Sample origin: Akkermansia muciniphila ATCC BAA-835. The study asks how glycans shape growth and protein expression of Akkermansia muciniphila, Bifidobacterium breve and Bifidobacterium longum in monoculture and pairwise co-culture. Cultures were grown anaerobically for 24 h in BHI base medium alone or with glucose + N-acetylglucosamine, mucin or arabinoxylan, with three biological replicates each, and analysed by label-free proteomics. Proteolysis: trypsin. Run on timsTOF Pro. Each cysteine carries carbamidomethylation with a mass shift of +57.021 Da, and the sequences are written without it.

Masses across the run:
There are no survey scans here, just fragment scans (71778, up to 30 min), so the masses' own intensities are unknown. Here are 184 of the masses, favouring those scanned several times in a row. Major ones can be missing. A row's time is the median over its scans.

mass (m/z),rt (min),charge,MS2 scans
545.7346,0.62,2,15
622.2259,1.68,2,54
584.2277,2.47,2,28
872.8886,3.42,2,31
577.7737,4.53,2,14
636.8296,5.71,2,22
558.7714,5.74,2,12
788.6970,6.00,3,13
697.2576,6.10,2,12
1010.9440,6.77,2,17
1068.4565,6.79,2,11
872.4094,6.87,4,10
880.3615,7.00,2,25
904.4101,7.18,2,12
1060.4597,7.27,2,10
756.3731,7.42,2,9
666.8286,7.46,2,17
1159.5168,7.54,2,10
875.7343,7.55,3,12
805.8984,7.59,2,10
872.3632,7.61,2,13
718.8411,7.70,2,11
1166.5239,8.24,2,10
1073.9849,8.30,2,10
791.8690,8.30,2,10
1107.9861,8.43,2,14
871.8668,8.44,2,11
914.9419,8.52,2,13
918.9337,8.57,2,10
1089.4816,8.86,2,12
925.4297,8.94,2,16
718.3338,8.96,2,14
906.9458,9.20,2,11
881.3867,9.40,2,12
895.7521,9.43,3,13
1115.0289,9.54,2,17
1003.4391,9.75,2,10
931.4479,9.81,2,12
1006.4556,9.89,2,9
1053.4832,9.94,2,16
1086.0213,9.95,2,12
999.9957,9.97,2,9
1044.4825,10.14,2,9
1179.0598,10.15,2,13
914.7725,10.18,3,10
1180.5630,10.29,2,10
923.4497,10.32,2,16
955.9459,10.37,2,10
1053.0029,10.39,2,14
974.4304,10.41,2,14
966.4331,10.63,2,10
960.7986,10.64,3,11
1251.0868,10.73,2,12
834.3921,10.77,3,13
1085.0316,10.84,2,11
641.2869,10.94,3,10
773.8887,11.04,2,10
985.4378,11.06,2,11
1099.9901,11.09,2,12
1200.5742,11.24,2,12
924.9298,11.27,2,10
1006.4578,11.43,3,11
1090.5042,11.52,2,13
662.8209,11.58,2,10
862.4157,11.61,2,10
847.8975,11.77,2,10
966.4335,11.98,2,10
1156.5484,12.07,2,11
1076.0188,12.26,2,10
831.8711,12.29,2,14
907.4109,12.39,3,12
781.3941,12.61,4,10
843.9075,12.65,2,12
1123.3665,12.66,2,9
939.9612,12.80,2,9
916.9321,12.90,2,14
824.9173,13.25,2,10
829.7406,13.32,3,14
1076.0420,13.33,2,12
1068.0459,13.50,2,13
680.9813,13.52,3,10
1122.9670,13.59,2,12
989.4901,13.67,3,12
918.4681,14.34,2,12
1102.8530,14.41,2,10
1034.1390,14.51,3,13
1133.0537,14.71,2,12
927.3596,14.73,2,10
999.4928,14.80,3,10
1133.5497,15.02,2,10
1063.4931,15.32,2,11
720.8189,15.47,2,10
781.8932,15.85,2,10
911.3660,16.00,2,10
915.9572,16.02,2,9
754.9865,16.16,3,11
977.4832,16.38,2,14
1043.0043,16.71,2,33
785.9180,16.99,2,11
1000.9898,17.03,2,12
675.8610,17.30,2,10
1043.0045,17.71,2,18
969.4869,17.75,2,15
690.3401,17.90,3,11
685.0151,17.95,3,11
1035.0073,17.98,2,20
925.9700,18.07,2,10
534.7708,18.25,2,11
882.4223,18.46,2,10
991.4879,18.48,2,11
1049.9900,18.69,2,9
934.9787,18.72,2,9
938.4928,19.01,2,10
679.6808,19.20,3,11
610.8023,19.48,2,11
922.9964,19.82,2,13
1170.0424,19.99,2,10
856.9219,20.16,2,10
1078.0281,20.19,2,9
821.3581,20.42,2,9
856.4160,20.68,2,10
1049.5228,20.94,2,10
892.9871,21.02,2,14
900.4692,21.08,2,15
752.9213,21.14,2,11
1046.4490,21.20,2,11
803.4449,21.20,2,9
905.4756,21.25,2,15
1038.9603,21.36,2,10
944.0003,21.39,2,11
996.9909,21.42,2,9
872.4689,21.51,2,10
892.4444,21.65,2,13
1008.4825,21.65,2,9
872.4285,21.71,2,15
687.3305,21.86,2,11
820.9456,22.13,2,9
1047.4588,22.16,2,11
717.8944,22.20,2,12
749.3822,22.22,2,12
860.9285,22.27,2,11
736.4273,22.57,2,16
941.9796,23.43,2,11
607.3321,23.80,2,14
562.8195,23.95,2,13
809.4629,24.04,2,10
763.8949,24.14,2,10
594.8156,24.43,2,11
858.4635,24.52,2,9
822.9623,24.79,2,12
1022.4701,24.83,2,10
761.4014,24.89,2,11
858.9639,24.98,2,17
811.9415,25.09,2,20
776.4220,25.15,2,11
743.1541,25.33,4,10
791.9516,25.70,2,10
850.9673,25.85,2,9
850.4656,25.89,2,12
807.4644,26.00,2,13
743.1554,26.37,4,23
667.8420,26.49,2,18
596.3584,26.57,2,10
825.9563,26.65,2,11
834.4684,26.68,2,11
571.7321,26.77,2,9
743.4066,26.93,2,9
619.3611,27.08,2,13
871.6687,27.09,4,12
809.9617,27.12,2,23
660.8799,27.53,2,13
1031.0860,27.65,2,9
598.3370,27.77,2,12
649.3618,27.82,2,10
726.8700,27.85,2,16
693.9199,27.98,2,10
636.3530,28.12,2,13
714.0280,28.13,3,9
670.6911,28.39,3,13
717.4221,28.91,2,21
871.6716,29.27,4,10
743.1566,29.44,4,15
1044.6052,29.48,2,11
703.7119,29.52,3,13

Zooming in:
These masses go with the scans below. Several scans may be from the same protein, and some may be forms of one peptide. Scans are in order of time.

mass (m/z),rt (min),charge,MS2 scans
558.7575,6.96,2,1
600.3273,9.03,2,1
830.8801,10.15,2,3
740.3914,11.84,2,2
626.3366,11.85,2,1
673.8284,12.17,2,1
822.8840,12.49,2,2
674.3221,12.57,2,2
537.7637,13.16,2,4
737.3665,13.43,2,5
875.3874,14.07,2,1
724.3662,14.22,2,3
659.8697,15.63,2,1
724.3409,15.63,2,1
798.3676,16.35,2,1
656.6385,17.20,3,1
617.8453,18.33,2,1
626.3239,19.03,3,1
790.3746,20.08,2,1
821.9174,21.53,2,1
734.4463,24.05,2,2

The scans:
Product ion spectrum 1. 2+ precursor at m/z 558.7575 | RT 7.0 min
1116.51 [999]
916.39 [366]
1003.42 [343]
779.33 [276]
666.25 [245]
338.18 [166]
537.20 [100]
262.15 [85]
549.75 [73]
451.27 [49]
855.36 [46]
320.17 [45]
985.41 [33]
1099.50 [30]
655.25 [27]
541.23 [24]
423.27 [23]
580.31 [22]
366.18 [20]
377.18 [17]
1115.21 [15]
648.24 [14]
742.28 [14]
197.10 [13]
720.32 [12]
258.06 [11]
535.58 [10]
Proposed peptide: ISHLECDSR
Confidence in the match: 99%
Could also be: none found
From: UDP-N-acetylmuramoyl-L-alanyl-D-glutamate--2,6-diaminopimelate ligase (murE, B2UPL3)
Peaks accounted for:
262.15,y2+
320.17,b3-H2O+
338.18,b3+
377.18,y3+
423.27,a4+
451.27,b4+
537.20,y4+
549.75,precursor-H2O++
580.31,b5+
648.24,y5-H2O+
666.25,y5+
779.33,y6+
855.36,b7+
916.39,y7+
985.41,y8-H2O+
1003.42,y8+
1116.51,precursor+

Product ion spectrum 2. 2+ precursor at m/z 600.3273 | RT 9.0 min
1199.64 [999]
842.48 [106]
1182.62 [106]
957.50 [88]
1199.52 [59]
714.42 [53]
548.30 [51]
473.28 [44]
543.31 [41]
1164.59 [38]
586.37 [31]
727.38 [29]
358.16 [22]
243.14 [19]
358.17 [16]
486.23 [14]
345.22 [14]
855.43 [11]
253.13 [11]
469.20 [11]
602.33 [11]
Proposed peptide: NKDQQIQLGR
Confidence in the match: 99%
Could also be: none found
From: ParB-like partition protein (Amuc_0133, B2ULT3)
Peaks accounted for:
243.14,b2+
345.22,y3+
358.17,b3+
469.20,b4-NH3+
473.28,y4+
486.23,b4+
543.31,y9++
586.37,y5+
714.42,y6+
727.38,b6+
842.48,y7+
855.43,b7+
957.50,y8+
1199.64,precursor+

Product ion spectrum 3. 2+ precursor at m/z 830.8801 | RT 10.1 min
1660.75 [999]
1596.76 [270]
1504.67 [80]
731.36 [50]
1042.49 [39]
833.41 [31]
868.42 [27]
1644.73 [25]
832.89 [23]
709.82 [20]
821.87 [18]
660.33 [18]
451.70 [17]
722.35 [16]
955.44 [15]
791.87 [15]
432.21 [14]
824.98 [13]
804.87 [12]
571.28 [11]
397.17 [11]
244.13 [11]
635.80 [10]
Proposed peptide: GVSM[+15.9949]EVSSHALDQER
Confidence in the match: 99%
Could also be: none found
From: UDP-N-acetylmuramoyl-L-alanyl-D-glutamate--2,6-diaminopimelate ligase (murE, B2UPL3)
Peaks accounted for:
244.13,b3+
432.21,y3+
571.28,y10++
635.80,y11++
660.33,y5+
731.36,y6+
821.87,precursor-H2O++
868.42,y7+
955.44,y8+
1042.49,y9+
1504.67,y13+
1660.75,precursor+

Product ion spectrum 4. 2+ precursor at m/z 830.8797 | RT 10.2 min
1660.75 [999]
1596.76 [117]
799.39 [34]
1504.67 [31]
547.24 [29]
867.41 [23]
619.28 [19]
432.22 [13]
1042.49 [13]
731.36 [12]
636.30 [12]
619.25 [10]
The same precursor as scan 3 and at about the same time. Shared peaks include that scan's y3+, y6+, y9+ and y13+.
Proposed peptide: GVSM[+15.9949]EVSSHALDQER
Confidence in the match: 90%
Could also be: none found
From: UDP-N-acetylmuramoyl-L-alanyl-D-glutamate--2,6-diaminopimelate ligase (murE, B2UPL3)
Peaks accounted for:
432.22,y3+
547.24,y4+
619.28,b6+
731.36,y6+
1042.49,y9+
1504.67,y13+
1660.75,precursor+

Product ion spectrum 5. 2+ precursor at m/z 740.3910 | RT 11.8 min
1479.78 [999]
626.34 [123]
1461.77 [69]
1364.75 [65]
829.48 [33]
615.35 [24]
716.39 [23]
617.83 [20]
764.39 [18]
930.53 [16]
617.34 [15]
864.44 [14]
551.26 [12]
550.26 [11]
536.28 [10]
Proposed peptide: DLPSHTLTGSPQVK
Confidence in the match: 90%
Could also be: none found
From: UDP-N-acetylmuramoyl-L-alanyl-D-glutamate--2,6-diaminopimelate ligase (murE, B2UPL3)
Peaks accounted for:
550.26,b5+
615.35,y6+
617.34,y12-H2O++
617.83,y12-NH3++
626.34,y12++
716.39,y7+
764.39,b7+
829.48,y8+
930.53,y9+
1364.75,y13+
1479.78,precursor+

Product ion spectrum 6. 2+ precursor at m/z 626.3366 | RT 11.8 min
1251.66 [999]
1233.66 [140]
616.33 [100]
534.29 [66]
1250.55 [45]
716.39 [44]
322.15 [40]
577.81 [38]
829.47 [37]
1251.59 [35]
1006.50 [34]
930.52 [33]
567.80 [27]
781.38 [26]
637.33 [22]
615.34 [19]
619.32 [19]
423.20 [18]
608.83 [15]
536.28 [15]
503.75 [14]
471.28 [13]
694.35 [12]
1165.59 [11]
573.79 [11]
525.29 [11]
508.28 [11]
Against scan 5, this peptide measures about 228.11 Da lighter. Shared peaks include that scan's y6+, y7+, y8+ and y9+. Moved by the same mass: that scan's b5+ to 322.15 (b3+ here), b7+ to 536.28 (b5+ here).
Proposed peptide: PSHTLTGSPQVK
Confidence in the match: 99%
Could also be: none found
From: UDP-N-acetylmuramoyl-L-alanyl-D-glutamate--2,6-diaminopimelate ligase (murE, B2UPL3)
Peaks accounted for:
322.15,b3+
423.20,b4+
471.28,y4+
503.75,b10++
508.28,a5+
525.29,y10-H2O++
534.29,y10++
536.28,b5+
577.81,y11++
615.34,y6+
619.32,b6-H2O+
637.33,b6+
694.35,b7+
716.39,y7+
781.38,b8+
829.47,y8+
930.52,y9+
1006.50,b10+
1251.66,precursor+

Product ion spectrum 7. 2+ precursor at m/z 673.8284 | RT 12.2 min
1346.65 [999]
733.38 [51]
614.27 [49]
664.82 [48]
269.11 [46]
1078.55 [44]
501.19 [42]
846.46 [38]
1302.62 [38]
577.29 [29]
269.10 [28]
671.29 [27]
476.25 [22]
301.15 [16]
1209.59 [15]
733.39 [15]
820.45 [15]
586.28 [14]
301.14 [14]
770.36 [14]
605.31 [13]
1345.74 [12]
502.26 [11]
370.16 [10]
Proposed peptide: HMTMIGVTGTNGK
Confidence in the match: 99%
Could also be: none found
From: UDP-N-acetylmuramoyl-L-alanyl-D-glutamate--2,6-diaminopimelate ligase (murE, B2UPL3)
Peaks accounted for:
269.11,b2+
301.15,y3-NH3+
370.16,b3+
476.25,y5+
501.19,b4+
577.29,y6+
586.28,a5+
605.31,y12++
614.27,b5+
664.82,precursor-H2O++
671.29,b6+
733.38,y8+
770.36,b7+
846.46,y9+
1078.55,y11+
1209.59,y12+
1346.65,precursor+

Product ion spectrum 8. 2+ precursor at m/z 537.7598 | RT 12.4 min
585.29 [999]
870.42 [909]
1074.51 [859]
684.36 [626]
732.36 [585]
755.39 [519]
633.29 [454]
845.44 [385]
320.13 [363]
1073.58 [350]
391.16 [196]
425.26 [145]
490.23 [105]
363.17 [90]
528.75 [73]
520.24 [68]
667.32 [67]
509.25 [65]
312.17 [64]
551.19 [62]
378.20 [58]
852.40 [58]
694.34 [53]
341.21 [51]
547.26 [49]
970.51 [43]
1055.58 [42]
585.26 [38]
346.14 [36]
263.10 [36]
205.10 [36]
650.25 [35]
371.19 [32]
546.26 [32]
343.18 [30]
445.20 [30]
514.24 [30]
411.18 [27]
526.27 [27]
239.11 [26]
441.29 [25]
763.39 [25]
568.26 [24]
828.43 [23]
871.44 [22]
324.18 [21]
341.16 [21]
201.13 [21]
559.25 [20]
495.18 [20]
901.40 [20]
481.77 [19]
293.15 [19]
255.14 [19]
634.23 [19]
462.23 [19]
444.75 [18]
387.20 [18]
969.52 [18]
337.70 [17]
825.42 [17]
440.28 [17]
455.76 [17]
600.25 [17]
Proposed peptide: GFDAVCIHR
Confidence in the match: 99%
Could also be: none found
From: Glycosyl transferase family 2 (Amuc_1766, B2UMM8)
Peaks accounted for:
205.10,b2+
293.15,y4++
312.17,y2+
320.13,b3+
363.17,a4+
378.20,y6++
391.16,b4+
411.18,int CIH
425.26,y3+
462.23,a5+
490.23,b5+
509.25,y8++
528.75,precursor-H2O++
568.26,y4-NH3+
585.29,y4+
650.25,b6+
667.32,y5-NH3+
684.36,y5+
755.39,y6+
870.42,y7+
1074.51,precursor+

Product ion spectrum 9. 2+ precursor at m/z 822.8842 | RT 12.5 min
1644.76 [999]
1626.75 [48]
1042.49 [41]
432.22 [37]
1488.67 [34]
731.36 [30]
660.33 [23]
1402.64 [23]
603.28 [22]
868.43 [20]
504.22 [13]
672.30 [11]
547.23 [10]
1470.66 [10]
Compared with scan 4, the neutral mass is about 15.99 Da lighter. Shared peaks include scan 4's y3+, y6+ and y9+. Moved by the same mass: scan 4's b6+ to 603.28, y13+ to 1488.67.
Proposed peptide: GVSMEVSSHALDQER
Confidence in the match: 99%
Could also be: none found
From: UDP-N-acetylmuramoyl-L-alanyl-D-glutamate--2,6-diaminopimelate ligase (murE, B2UPL3)
Peaks accounted for:
432.22,y3+
504.22,b5+
603.28,b6+
660.33,y5+
672.30,b7-H2O+
731.36,y6+
868.43,y7+
1042.49,y9+
1470.66,b14+
1488.67,y13+
1644.76,precursor+

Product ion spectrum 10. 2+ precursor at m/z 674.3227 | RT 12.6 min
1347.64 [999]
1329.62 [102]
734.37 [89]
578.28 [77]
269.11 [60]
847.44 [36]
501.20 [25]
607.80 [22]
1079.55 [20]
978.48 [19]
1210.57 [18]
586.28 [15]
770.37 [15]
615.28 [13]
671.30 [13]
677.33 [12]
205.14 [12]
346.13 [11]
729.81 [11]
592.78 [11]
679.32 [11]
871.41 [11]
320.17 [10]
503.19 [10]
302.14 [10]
Against scan 7, the neutral mass is about 0.99 Da heavier. The peaks in common include scan 7's b2+, b4+, b6+ and b7+. Moved by the same mass: scan 7's y6+ to 578.28, y8+ to 734.37, y9+ to 847.44, y11+ to 1079.55, y12+ to 1210.57.
Proposed peptide: HMTMIGVTGTN[+0.9840]GK
Confidence in the match: 85%
Could also be: none found
From: UDP-N-acetylmuramoyl-L-alanyl-D-glutamate--2,6-diaminopimelate ligase (murE, B2UPL3)
Peaks accounted for:
269.11,b2+
302.14,y3-NH3+
501.20,b4+
578.28,y6+
671.30,b6+
734.37,y8+
770.37,b7+
847.44,y9+
871.41,b8+
978.48,y10+
1079.55,y11+
1210.57,y12+
1347.64,precursor+

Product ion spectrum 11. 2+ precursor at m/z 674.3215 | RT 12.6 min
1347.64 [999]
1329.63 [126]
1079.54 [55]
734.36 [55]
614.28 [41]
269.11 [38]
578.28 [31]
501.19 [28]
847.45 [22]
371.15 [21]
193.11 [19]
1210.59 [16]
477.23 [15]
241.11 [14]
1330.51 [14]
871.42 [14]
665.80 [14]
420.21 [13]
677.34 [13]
Same precursor as scan 10 and at about the same time. Recurring here: scan 10's b2+, b4+, b8+, y6+, y8+, y9+, y11+ and y12+.
Proposed peptide: HMTMIGVTGTN[+0.9840]GK
Confidence in the match: 90%
Could also be: none found
From: UDP-N-acetylmuramoyl-L-alanyl-D-glutamate--2,6-diaminopimelate ligase (murE, B2UPL3)
Peaks accounted for:
241.11,a2+
269.11,b2+
420.21,y4+
477.23,y5+
501.19,b4+
578.28,y6+
614.28,b5+
677.34,y7+
734.36,y8+
847.45,y9+
871.42,b8+
1079.54,y11+
1210.59,y12+
1347.64,precursor+

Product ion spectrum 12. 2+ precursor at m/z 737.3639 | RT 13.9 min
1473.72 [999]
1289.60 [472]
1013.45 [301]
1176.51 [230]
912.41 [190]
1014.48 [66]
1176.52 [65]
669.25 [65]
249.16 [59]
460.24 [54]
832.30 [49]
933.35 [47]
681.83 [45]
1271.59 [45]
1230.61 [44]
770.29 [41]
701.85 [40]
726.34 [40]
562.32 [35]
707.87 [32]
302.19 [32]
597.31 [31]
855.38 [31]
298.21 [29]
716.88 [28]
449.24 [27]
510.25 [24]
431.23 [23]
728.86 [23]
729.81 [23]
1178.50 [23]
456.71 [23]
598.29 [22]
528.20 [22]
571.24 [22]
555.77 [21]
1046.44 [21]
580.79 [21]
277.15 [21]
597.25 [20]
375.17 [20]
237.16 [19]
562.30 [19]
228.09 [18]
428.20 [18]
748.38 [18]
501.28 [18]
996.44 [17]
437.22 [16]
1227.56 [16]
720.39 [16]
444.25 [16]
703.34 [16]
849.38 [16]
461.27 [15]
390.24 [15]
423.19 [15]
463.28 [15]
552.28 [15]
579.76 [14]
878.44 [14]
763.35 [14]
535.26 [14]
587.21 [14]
Proposed peptide: no reliable match

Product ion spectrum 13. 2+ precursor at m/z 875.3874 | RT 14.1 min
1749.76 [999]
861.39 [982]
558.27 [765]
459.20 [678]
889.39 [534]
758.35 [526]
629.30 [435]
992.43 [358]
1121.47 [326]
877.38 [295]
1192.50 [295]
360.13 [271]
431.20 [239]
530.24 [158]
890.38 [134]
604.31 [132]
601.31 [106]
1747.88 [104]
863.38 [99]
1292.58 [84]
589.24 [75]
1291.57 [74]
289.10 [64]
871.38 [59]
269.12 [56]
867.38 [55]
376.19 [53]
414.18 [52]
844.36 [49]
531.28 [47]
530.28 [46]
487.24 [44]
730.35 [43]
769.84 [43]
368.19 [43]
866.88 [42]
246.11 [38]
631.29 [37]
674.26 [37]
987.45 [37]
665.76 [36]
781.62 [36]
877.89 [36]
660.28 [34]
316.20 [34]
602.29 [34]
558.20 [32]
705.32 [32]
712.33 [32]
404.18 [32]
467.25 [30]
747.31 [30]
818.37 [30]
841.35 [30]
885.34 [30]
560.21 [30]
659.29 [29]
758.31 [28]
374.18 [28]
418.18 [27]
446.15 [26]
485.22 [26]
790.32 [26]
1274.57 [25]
Proposed peptide: GACAVVAEMPCTQEAR
Confidence in the match: 99%
Could also be: none found
From: UDP-N-acetylmuramoyl-L-alanyl-D-glutamate--2,6-diaminopimelate ligase (murE, B2UPL3)
Peaks accounted for:
289.10,b3+
360.13,b4+
459.20,b5+
530.28,a6+
558.27,b6+
601.31,a7+
604.31,y5+
629.30,b7+
730.35,a8+
747.31,y6-NH3+
758.35,b8+
844.36,y7-NH3+
861.39,y7+
866.88,precursor-NH3++
867.38,precursor-NH3++ 13C
871.38,b9-H2O+
889.39,b9+
992.43,y8+
1121.47,y9+
1192.50,y10+
1274.57,y11-NH3+
1291.57,y11+
1292.58,y11+ 13C
1749.76,precursor+

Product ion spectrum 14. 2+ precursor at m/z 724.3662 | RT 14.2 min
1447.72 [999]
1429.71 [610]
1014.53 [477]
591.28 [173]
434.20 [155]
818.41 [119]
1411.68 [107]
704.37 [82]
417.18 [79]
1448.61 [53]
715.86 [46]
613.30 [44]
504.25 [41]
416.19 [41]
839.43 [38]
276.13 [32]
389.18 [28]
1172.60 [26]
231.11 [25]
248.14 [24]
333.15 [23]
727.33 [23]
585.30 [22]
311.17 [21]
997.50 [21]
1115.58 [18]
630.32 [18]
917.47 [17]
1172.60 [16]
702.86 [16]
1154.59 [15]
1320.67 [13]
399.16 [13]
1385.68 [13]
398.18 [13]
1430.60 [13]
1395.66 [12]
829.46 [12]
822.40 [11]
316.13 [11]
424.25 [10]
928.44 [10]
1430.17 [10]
Proposed peptide: QFGTPVNISGQGSR
Confidence in the match: 99%
Could also be: none found
From: ParB-like partition protein (Amuc_0133, B2ULT3)
Peaks accounted for:
248.14,a2+
276.13,b2+
311.17,int PVN
316.13,b3-NH3+
333.15,b3+
416.19,b4-H2O+
417.18,b4-NH3+
424.25,int PVNI
434.20,b4+
504.25,y5+
591.28,y6+
613.30,b6-NH3+
630.32,b6+
704.37,y7+
715.86,precursor-NH3++
727.33,b7-NH3+
818.41,y8+
917.47,y9+
997.50,y10-NH3+
1014.53,y10+
1115.58,y11+
1154.59,y12-H2O+
1172.60,y12+
1447.72,precursor+

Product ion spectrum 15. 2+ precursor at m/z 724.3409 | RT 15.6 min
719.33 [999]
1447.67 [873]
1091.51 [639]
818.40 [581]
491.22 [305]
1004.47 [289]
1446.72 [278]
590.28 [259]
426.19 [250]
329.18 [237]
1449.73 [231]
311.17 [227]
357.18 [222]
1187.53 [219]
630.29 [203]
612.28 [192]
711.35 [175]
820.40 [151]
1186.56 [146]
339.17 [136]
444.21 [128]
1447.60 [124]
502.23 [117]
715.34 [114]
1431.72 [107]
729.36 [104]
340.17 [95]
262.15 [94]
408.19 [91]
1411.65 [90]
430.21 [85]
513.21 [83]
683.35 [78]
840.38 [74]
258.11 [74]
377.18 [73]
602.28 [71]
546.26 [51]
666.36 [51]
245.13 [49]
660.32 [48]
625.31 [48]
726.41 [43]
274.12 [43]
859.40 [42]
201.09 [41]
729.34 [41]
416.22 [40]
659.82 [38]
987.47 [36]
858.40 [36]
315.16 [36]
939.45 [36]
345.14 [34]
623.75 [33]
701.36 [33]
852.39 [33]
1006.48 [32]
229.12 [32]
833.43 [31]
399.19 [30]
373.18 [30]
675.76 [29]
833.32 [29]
Proposed peptide: EAGVSWVEVNDSR
Confidence in the match: 99%
Could also be: none found
From: UDP-N-acetylmuramoyl-L-alanyl-D-glutamate--2,6-diaminopimelate ligase (murE, B2UPL3)
Peaks accounted for:
201.09,b2+
229.12,int VE
245.13,y2-NH3+
258.11,b3+
262.15,y2+
274.12,int SW
315.16,int AGVS
329.18,a4+
339.17,b4-H2O+
357.18,b4+
373.18,int VSW
377.18,y3+
426.19,b5-H2O+
430.21,int GVSW
444.21,b5+
491.22,y4+
502.23,int SWVE
546.26,y9++
590.28,y5+
612.28,b6-H2O+
630.29,b6+
659.82,y12++
660.32,y12++ 13C
701.36,a7+
711.35,b7-H2O+
715.34,precursor-H2O++
719.33,y6+
729.36,b7+
818.40,y7+
840.38,b8-H2O+
858.40,b8+
939.45,b9-H2O+
1004.47,y8+
1091.51,y9+
1186.56,b11+
1447.67,precursor+

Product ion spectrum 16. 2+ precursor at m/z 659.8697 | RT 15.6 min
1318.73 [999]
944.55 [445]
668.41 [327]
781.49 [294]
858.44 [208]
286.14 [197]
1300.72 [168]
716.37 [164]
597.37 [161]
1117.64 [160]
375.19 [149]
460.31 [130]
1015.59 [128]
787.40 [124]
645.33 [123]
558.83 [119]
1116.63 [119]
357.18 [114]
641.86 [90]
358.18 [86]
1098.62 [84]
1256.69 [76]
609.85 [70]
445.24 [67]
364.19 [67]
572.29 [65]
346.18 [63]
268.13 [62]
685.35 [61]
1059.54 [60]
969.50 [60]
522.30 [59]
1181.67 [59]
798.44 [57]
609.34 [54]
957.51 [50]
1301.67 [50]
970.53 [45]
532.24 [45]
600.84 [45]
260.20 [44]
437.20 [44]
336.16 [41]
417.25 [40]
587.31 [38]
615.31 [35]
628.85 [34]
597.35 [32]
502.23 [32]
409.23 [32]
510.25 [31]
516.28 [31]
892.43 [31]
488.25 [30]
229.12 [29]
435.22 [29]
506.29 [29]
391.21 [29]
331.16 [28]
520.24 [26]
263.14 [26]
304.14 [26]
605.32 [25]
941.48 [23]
Proposed peptide: TTTAYIAHSLLK
Confidence in the match: 99%
Could also be: none found
From: UDP-N-acetylmuramoyl-L-alanyl-D-glutamate--2,6-diaminopimelate ligase (murE, B2UPL3)
Peaks accounted for:
260.20,y2+
286.14,b3-H2O+
357.18,b4-H2O+
375.19,b4+
437.20,int TTAY
460.31,y4+
520.24,b5-H2O+
558.83,y10++
597.37,y5+
600.84,y11-NH3++
609.34,y11++
609.85,y11++ 13C
668.41,y6+
781.49,y7+
944.55,y8+
1015.59,y9+
1059.54,b10+
1098.62,y10-H2O+
1116.63,y10+
1117.64,y10+ 13C
1318.73,precursor+

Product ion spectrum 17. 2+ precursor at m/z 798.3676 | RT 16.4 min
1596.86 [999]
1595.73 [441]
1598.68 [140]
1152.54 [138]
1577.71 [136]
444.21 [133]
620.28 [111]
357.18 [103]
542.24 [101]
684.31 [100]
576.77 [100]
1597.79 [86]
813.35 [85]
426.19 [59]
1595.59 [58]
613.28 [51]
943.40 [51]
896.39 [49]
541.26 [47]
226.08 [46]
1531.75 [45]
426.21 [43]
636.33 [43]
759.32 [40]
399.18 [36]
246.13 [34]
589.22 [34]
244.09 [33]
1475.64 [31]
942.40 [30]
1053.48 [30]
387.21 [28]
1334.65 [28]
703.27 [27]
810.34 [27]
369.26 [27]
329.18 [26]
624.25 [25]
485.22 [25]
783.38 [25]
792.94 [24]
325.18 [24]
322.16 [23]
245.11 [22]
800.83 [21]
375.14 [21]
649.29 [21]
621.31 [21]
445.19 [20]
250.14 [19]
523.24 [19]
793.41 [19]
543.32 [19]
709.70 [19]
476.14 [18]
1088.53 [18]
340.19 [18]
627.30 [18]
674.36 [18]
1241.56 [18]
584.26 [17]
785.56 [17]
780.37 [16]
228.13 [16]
Proposed peptide: ENLSPLEEAAGYM[+15.9949]R
Confidence in the match: 99%
Could also be: none found
From: ParB-like partition protein (Amuc_0133, B2ULT3)
Peaks accounted for:
226.08,b2-H2O+
244.09,b2+
322.16,y2+
329.18,a3+
340.19,int PLE
357.18,b3+
426.21,b4-H2O+
444.21,b4+
485.22,y3+
541.26,b5+
542.24,y4+
576.77,y10++
613.28,y5+
620.28,y11++
636.33,b6-H2O+
684.31,y6+
783.38,b7+
813.35,y7+
942.40,y8+
1088.53,y10-CH4SO+
1152.54,y10+
1334.65,y12-H2O+
1595.73,precursor+

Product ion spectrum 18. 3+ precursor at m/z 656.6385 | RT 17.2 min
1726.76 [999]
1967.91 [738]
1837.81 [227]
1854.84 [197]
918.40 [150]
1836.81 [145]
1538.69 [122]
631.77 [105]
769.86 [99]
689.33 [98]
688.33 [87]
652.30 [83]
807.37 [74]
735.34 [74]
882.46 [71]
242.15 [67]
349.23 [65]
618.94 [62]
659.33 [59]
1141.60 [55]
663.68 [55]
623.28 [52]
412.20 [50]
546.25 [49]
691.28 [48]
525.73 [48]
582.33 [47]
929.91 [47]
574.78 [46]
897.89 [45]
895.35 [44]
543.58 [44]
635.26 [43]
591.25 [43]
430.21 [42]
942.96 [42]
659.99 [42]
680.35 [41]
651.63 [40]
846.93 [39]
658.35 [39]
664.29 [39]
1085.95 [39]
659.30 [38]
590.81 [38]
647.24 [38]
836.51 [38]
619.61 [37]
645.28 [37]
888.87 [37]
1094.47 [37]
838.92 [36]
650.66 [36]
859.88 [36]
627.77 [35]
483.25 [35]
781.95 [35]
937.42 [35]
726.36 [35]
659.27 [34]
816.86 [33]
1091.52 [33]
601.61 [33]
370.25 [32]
Proposed peptide: IQGMYLDGHFAMEQTAR
Confidence in the match: 90%
Could also be: none found
From: Glycosyl transferase family 2 (Amuc_1766, B2UMM8)
Peaks accounted for:
242.15,b2+
412.20,b4-H2O+
430.21,b4+
623.28,y11-NH3++
631.77,y11++
688.33,y12++
689.33,b6-NH3+
735.34,y6+
769.86,y13++
1538.69,y13+
1726.76,y15+
1836.81,y16-H2O+
1837.81,y16-NH3+
1854.84,y16+
1967.91,precursor+

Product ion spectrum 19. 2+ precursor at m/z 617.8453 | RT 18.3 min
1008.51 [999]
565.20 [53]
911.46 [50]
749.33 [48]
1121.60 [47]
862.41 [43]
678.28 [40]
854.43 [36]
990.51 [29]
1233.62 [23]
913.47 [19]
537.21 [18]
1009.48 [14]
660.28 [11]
Proposed peptide: ILPGSCYIALK
Confidence in the match: 90%
Could also be: none found
From: UDP-N-acetylmuramoyl-L-alanyl-D-glutamate--2,6-diaminopimelate ligase (murE, B2UPL3)
Peaks accounted for:
854.43,y7+
911.46,y8+
990.51,y9-H2O+
1008.51,y9+
1121.60,y10+

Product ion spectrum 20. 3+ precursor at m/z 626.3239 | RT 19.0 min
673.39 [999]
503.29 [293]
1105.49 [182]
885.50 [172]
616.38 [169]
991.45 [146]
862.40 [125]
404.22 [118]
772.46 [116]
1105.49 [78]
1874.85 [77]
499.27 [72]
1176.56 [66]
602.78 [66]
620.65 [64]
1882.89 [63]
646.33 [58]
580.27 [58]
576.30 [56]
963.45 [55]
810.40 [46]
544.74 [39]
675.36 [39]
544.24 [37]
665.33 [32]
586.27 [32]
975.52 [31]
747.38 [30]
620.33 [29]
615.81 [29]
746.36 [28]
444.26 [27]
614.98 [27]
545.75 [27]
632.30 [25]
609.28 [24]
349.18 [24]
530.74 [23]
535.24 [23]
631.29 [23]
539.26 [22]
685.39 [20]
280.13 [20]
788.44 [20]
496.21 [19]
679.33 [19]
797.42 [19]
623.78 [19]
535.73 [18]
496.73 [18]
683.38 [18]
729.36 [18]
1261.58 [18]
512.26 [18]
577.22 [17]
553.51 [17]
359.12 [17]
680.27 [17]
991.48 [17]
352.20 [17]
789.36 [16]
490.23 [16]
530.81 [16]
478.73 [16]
Proposed peptide: TIHFFTDENVGLVQTR
Confidence in the match: 99%
Could also be: none found
From: Glycosyl transferase family 2 (Amuc_1766, B2UMM8)
Peaks accounted for:
352.20,b3+
404.22,y3+
499.27,b4+
503.29,y4+
544.24,b9-H2O++
544.74,b9-NH3++
602.78,b10++
616.38,y5+
620.65,precursor-NH3+++
631.29,b11++
646.33,b5+
673.39,y6+
679.33,b12-NH3++
747.38,b6+
772.46,y7+
862.40,b7+
991.45,b8+
1105.49,b9+
1261.58,b11+
Likely co-fragmented peptide: SQGGIQGVTYPIVSDINK, charge 3, m/z 626.00; its peaks: y5+ 576.30, y7+ 788.44, y8+ 885.50, b10+ 991.48

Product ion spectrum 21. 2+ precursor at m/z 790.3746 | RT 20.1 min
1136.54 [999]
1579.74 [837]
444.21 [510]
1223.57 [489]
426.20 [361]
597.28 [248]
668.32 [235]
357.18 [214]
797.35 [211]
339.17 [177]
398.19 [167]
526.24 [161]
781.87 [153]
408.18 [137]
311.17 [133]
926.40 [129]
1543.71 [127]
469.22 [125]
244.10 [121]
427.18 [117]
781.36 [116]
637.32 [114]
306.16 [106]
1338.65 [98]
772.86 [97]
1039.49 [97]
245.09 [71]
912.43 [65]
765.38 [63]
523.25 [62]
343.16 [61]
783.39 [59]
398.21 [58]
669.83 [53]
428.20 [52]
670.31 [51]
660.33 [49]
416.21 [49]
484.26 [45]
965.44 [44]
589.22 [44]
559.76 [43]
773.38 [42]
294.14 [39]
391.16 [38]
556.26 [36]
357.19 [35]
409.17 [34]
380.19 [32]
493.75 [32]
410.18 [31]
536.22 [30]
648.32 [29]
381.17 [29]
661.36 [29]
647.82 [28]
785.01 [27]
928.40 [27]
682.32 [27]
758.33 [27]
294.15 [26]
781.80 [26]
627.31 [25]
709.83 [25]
Against scan 17, this peptide measures about 15.99 Da lighter. Shared peaks include scan 17's b2+, b3+, b4+ and b7+. Moved by the same mass: that scan's y3+ to 469.22, y4+ to 526.24, y5+ to 597.28, y6+ to 668.32, y7+ to 797.35.
Proposed peptide: ENLSPLEEAAGYMR
Confidence in the match: 99%
Could also be: none found
From: ParB-like partition protein (Amuc_0133, B2ULT3)
Peaks accounted for:
244.10,b2+
306.16,y2+
339.17,b3-H2O+
357.18,b3+
416.21,a4+
426.20,b4-H2O+
427.18,b4-NH3+
444.21,b4+
469.22,y3+
523.25,b5-H2O+
526.24,y4+
559.76,y10-H2O++
597.28,y5+
637.32,b6-NH3+
668.32,y6+
765.38,b7-H2O+
781.36,precursor-H2O++
781.87,precursor-NH3++
783.39,b7+
797.35,y7+
912.43,b8+
926.40,y8+
965.44,b9-H2O+
1039.49,y9+
1136.54,y10+
1223.57,y11+
1579.74,precursor+

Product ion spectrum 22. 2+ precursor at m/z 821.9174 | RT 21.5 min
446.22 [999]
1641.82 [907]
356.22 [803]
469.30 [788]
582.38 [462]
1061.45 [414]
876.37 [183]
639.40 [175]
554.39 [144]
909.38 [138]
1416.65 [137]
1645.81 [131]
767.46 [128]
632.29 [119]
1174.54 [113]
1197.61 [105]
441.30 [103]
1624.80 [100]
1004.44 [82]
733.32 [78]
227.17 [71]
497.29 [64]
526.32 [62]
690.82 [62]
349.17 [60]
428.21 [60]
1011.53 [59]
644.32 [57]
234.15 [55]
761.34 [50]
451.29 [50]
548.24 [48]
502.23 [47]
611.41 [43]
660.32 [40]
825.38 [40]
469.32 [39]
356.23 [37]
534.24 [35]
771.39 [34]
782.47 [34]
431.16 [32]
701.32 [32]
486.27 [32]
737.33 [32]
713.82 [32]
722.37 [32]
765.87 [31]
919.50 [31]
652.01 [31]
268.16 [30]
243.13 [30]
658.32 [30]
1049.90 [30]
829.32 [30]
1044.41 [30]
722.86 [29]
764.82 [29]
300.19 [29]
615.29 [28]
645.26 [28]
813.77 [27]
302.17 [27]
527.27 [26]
Proposed peptide: ILELLGQDEWPDSK
Confidence in the match: 99%
Could also be: none found
From: ParB-like partition protein (Amuc_0133, B2ULT3)
Peaks accounted for:
227.17,b2+
234.15,y2+
243.13,int LE
349.17,y3+
356.22,b3+
428.21,y4-H2O+
441.30,a4+
446.22,y4+
451.29,b4-H2O+
469.30,b4+
554.39,a5+
582.38,b5+
611.41,a6+
632.29,y5+
639.40,b6+
761.34,y6+
767.46,b7+
876.37,y7+
1004.44,y8+
1011.53,b9+
1044.41,y9-NH3+
1061.45,y9+
1174.54,y10+
1197.61,b10+
1416.65,y12+

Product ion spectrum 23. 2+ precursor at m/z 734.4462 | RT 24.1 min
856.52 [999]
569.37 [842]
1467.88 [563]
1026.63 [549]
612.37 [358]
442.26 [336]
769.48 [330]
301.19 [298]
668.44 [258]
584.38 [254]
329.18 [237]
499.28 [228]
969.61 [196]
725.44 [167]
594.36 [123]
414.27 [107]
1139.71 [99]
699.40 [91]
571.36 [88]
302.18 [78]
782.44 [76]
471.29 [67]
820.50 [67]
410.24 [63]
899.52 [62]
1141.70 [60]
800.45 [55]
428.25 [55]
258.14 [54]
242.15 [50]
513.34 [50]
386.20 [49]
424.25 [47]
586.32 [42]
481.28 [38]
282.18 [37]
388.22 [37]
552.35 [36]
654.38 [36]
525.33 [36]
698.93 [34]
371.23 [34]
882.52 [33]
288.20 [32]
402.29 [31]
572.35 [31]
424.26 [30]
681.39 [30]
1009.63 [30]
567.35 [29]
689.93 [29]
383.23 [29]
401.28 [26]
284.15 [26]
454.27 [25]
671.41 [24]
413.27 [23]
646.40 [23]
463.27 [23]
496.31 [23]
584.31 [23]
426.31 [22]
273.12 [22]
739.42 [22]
Proposed peptide: ASGILGLSTVPAIIR
Confidence in the match: 99%
Could also be: none found
From: ParB-like partition protein (Amuc_0133, B2ULT3)
Peaks accounted for:
288.20,y2+
301.19,a4+
329.18,b4+
371.23,int SGIL
401.28,y3+
414.27,a5+
424.26,b5-H2O+
442.26,b5+
471.29,a6+
481.28,b6-H2O+
499.28,b6+
552.35,y5-NH3+
569.37,y5+
584.38,a7+
594.36,b7-H2O+
612.37,b7+
646.40,y13-H2O++
668.44,y6+
671.41,a8+
681.39,b8-H2O+
689.93,y14-H2O++
698.93,y14++
699.40,b8+
725.44,precursor-H2O++
769.48,y7+
782.44,b9-H2O+
800.45,b9+
856.52,y8+
899.52,b10+
969.61,y9+
1026.63,y10+
1139.71,y11+
1467.88,precursor+

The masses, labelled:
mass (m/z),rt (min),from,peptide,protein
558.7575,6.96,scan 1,ISHLECDSR,murE
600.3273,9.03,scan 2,NKDQQIQLGR,ParB-like partition protein (B2ULT3)
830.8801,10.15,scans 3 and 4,GVSM[+15.9949]EVSSHALDQER,murE
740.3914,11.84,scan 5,DLPSHTLTGSPQVK,murE
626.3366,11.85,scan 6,PSHTLTGSPQVK,murE
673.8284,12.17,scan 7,HMTMIGVTGTNGK,murE
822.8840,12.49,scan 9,GVSMEVSSHALDQER,murE
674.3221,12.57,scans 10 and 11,HMTMIGVTGTN[+0.9840]GK,murE
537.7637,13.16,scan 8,GFDAVCIHR,Glycosyl transferase family 2 (B2UMM8)
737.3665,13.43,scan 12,unknown,-
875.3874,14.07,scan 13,GACAVVAEMPCTQEAR,murE
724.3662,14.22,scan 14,QFGTPVNISGQGSR,ParB-like partition protein (B2ULT3)
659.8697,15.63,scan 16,TTTAYIAHSLLK,murE
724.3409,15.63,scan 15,EAGVSWVEVNDSR,murE
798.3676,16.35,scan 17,ENLSPLEEAAGYM[+15.9949]R,ParB-like partition protein (B2ULT3)
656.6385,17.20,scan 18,IQGMYLDGHFAMEQTAR,Glycosyl transferase family 2 (B2UMM8)
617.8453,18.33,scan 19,ILPGSCYIALK,murE
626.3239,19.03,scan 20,TIHFFTDENVGLVQTR,Glycosyl transferase family 2 (B2UMM8)
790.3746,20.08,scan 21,ENLSPLEEAAGYMR,ParB-like partition protein (B2ULT3)
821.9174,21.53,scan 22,ILELLGQDEWPDSK,ParB-like partition protein (B2ULT3)
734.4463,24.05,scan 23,ASGILGLSTVPAIIR,ParB-like partition protein (B2ULT3)

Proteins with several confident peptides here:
- Scans 1, 3, 4, 5, 6, 7, 9, 10, 11, 13, 15, 16 and 19: 9 peptides of UDP-N-acetylmuramoyl-L-alanyl-D-glutamate--2,6-diaminopimelate ligase (murE, B2UPL3). These scans cover residues 9-31, 33-43, 60-88, 105-129 and 176-190 of its 501 residues.
- Scans 2, 14, 17, 21, 22 and 23: 5 peptides of ParB-like partition protein (Amuc_0133, B2ULT3). These scans cover residues 93-107, 126-139, 197-206, 252-265 and 281-294 of its 294 residues.
- Scans 8, 18 and 20: 3 peptides of Glycosyl transferase family 2 (Amuc_1766, B2UMM8). These scans cover residues 111-119, 159-174 and 188-204 of its 505 residues.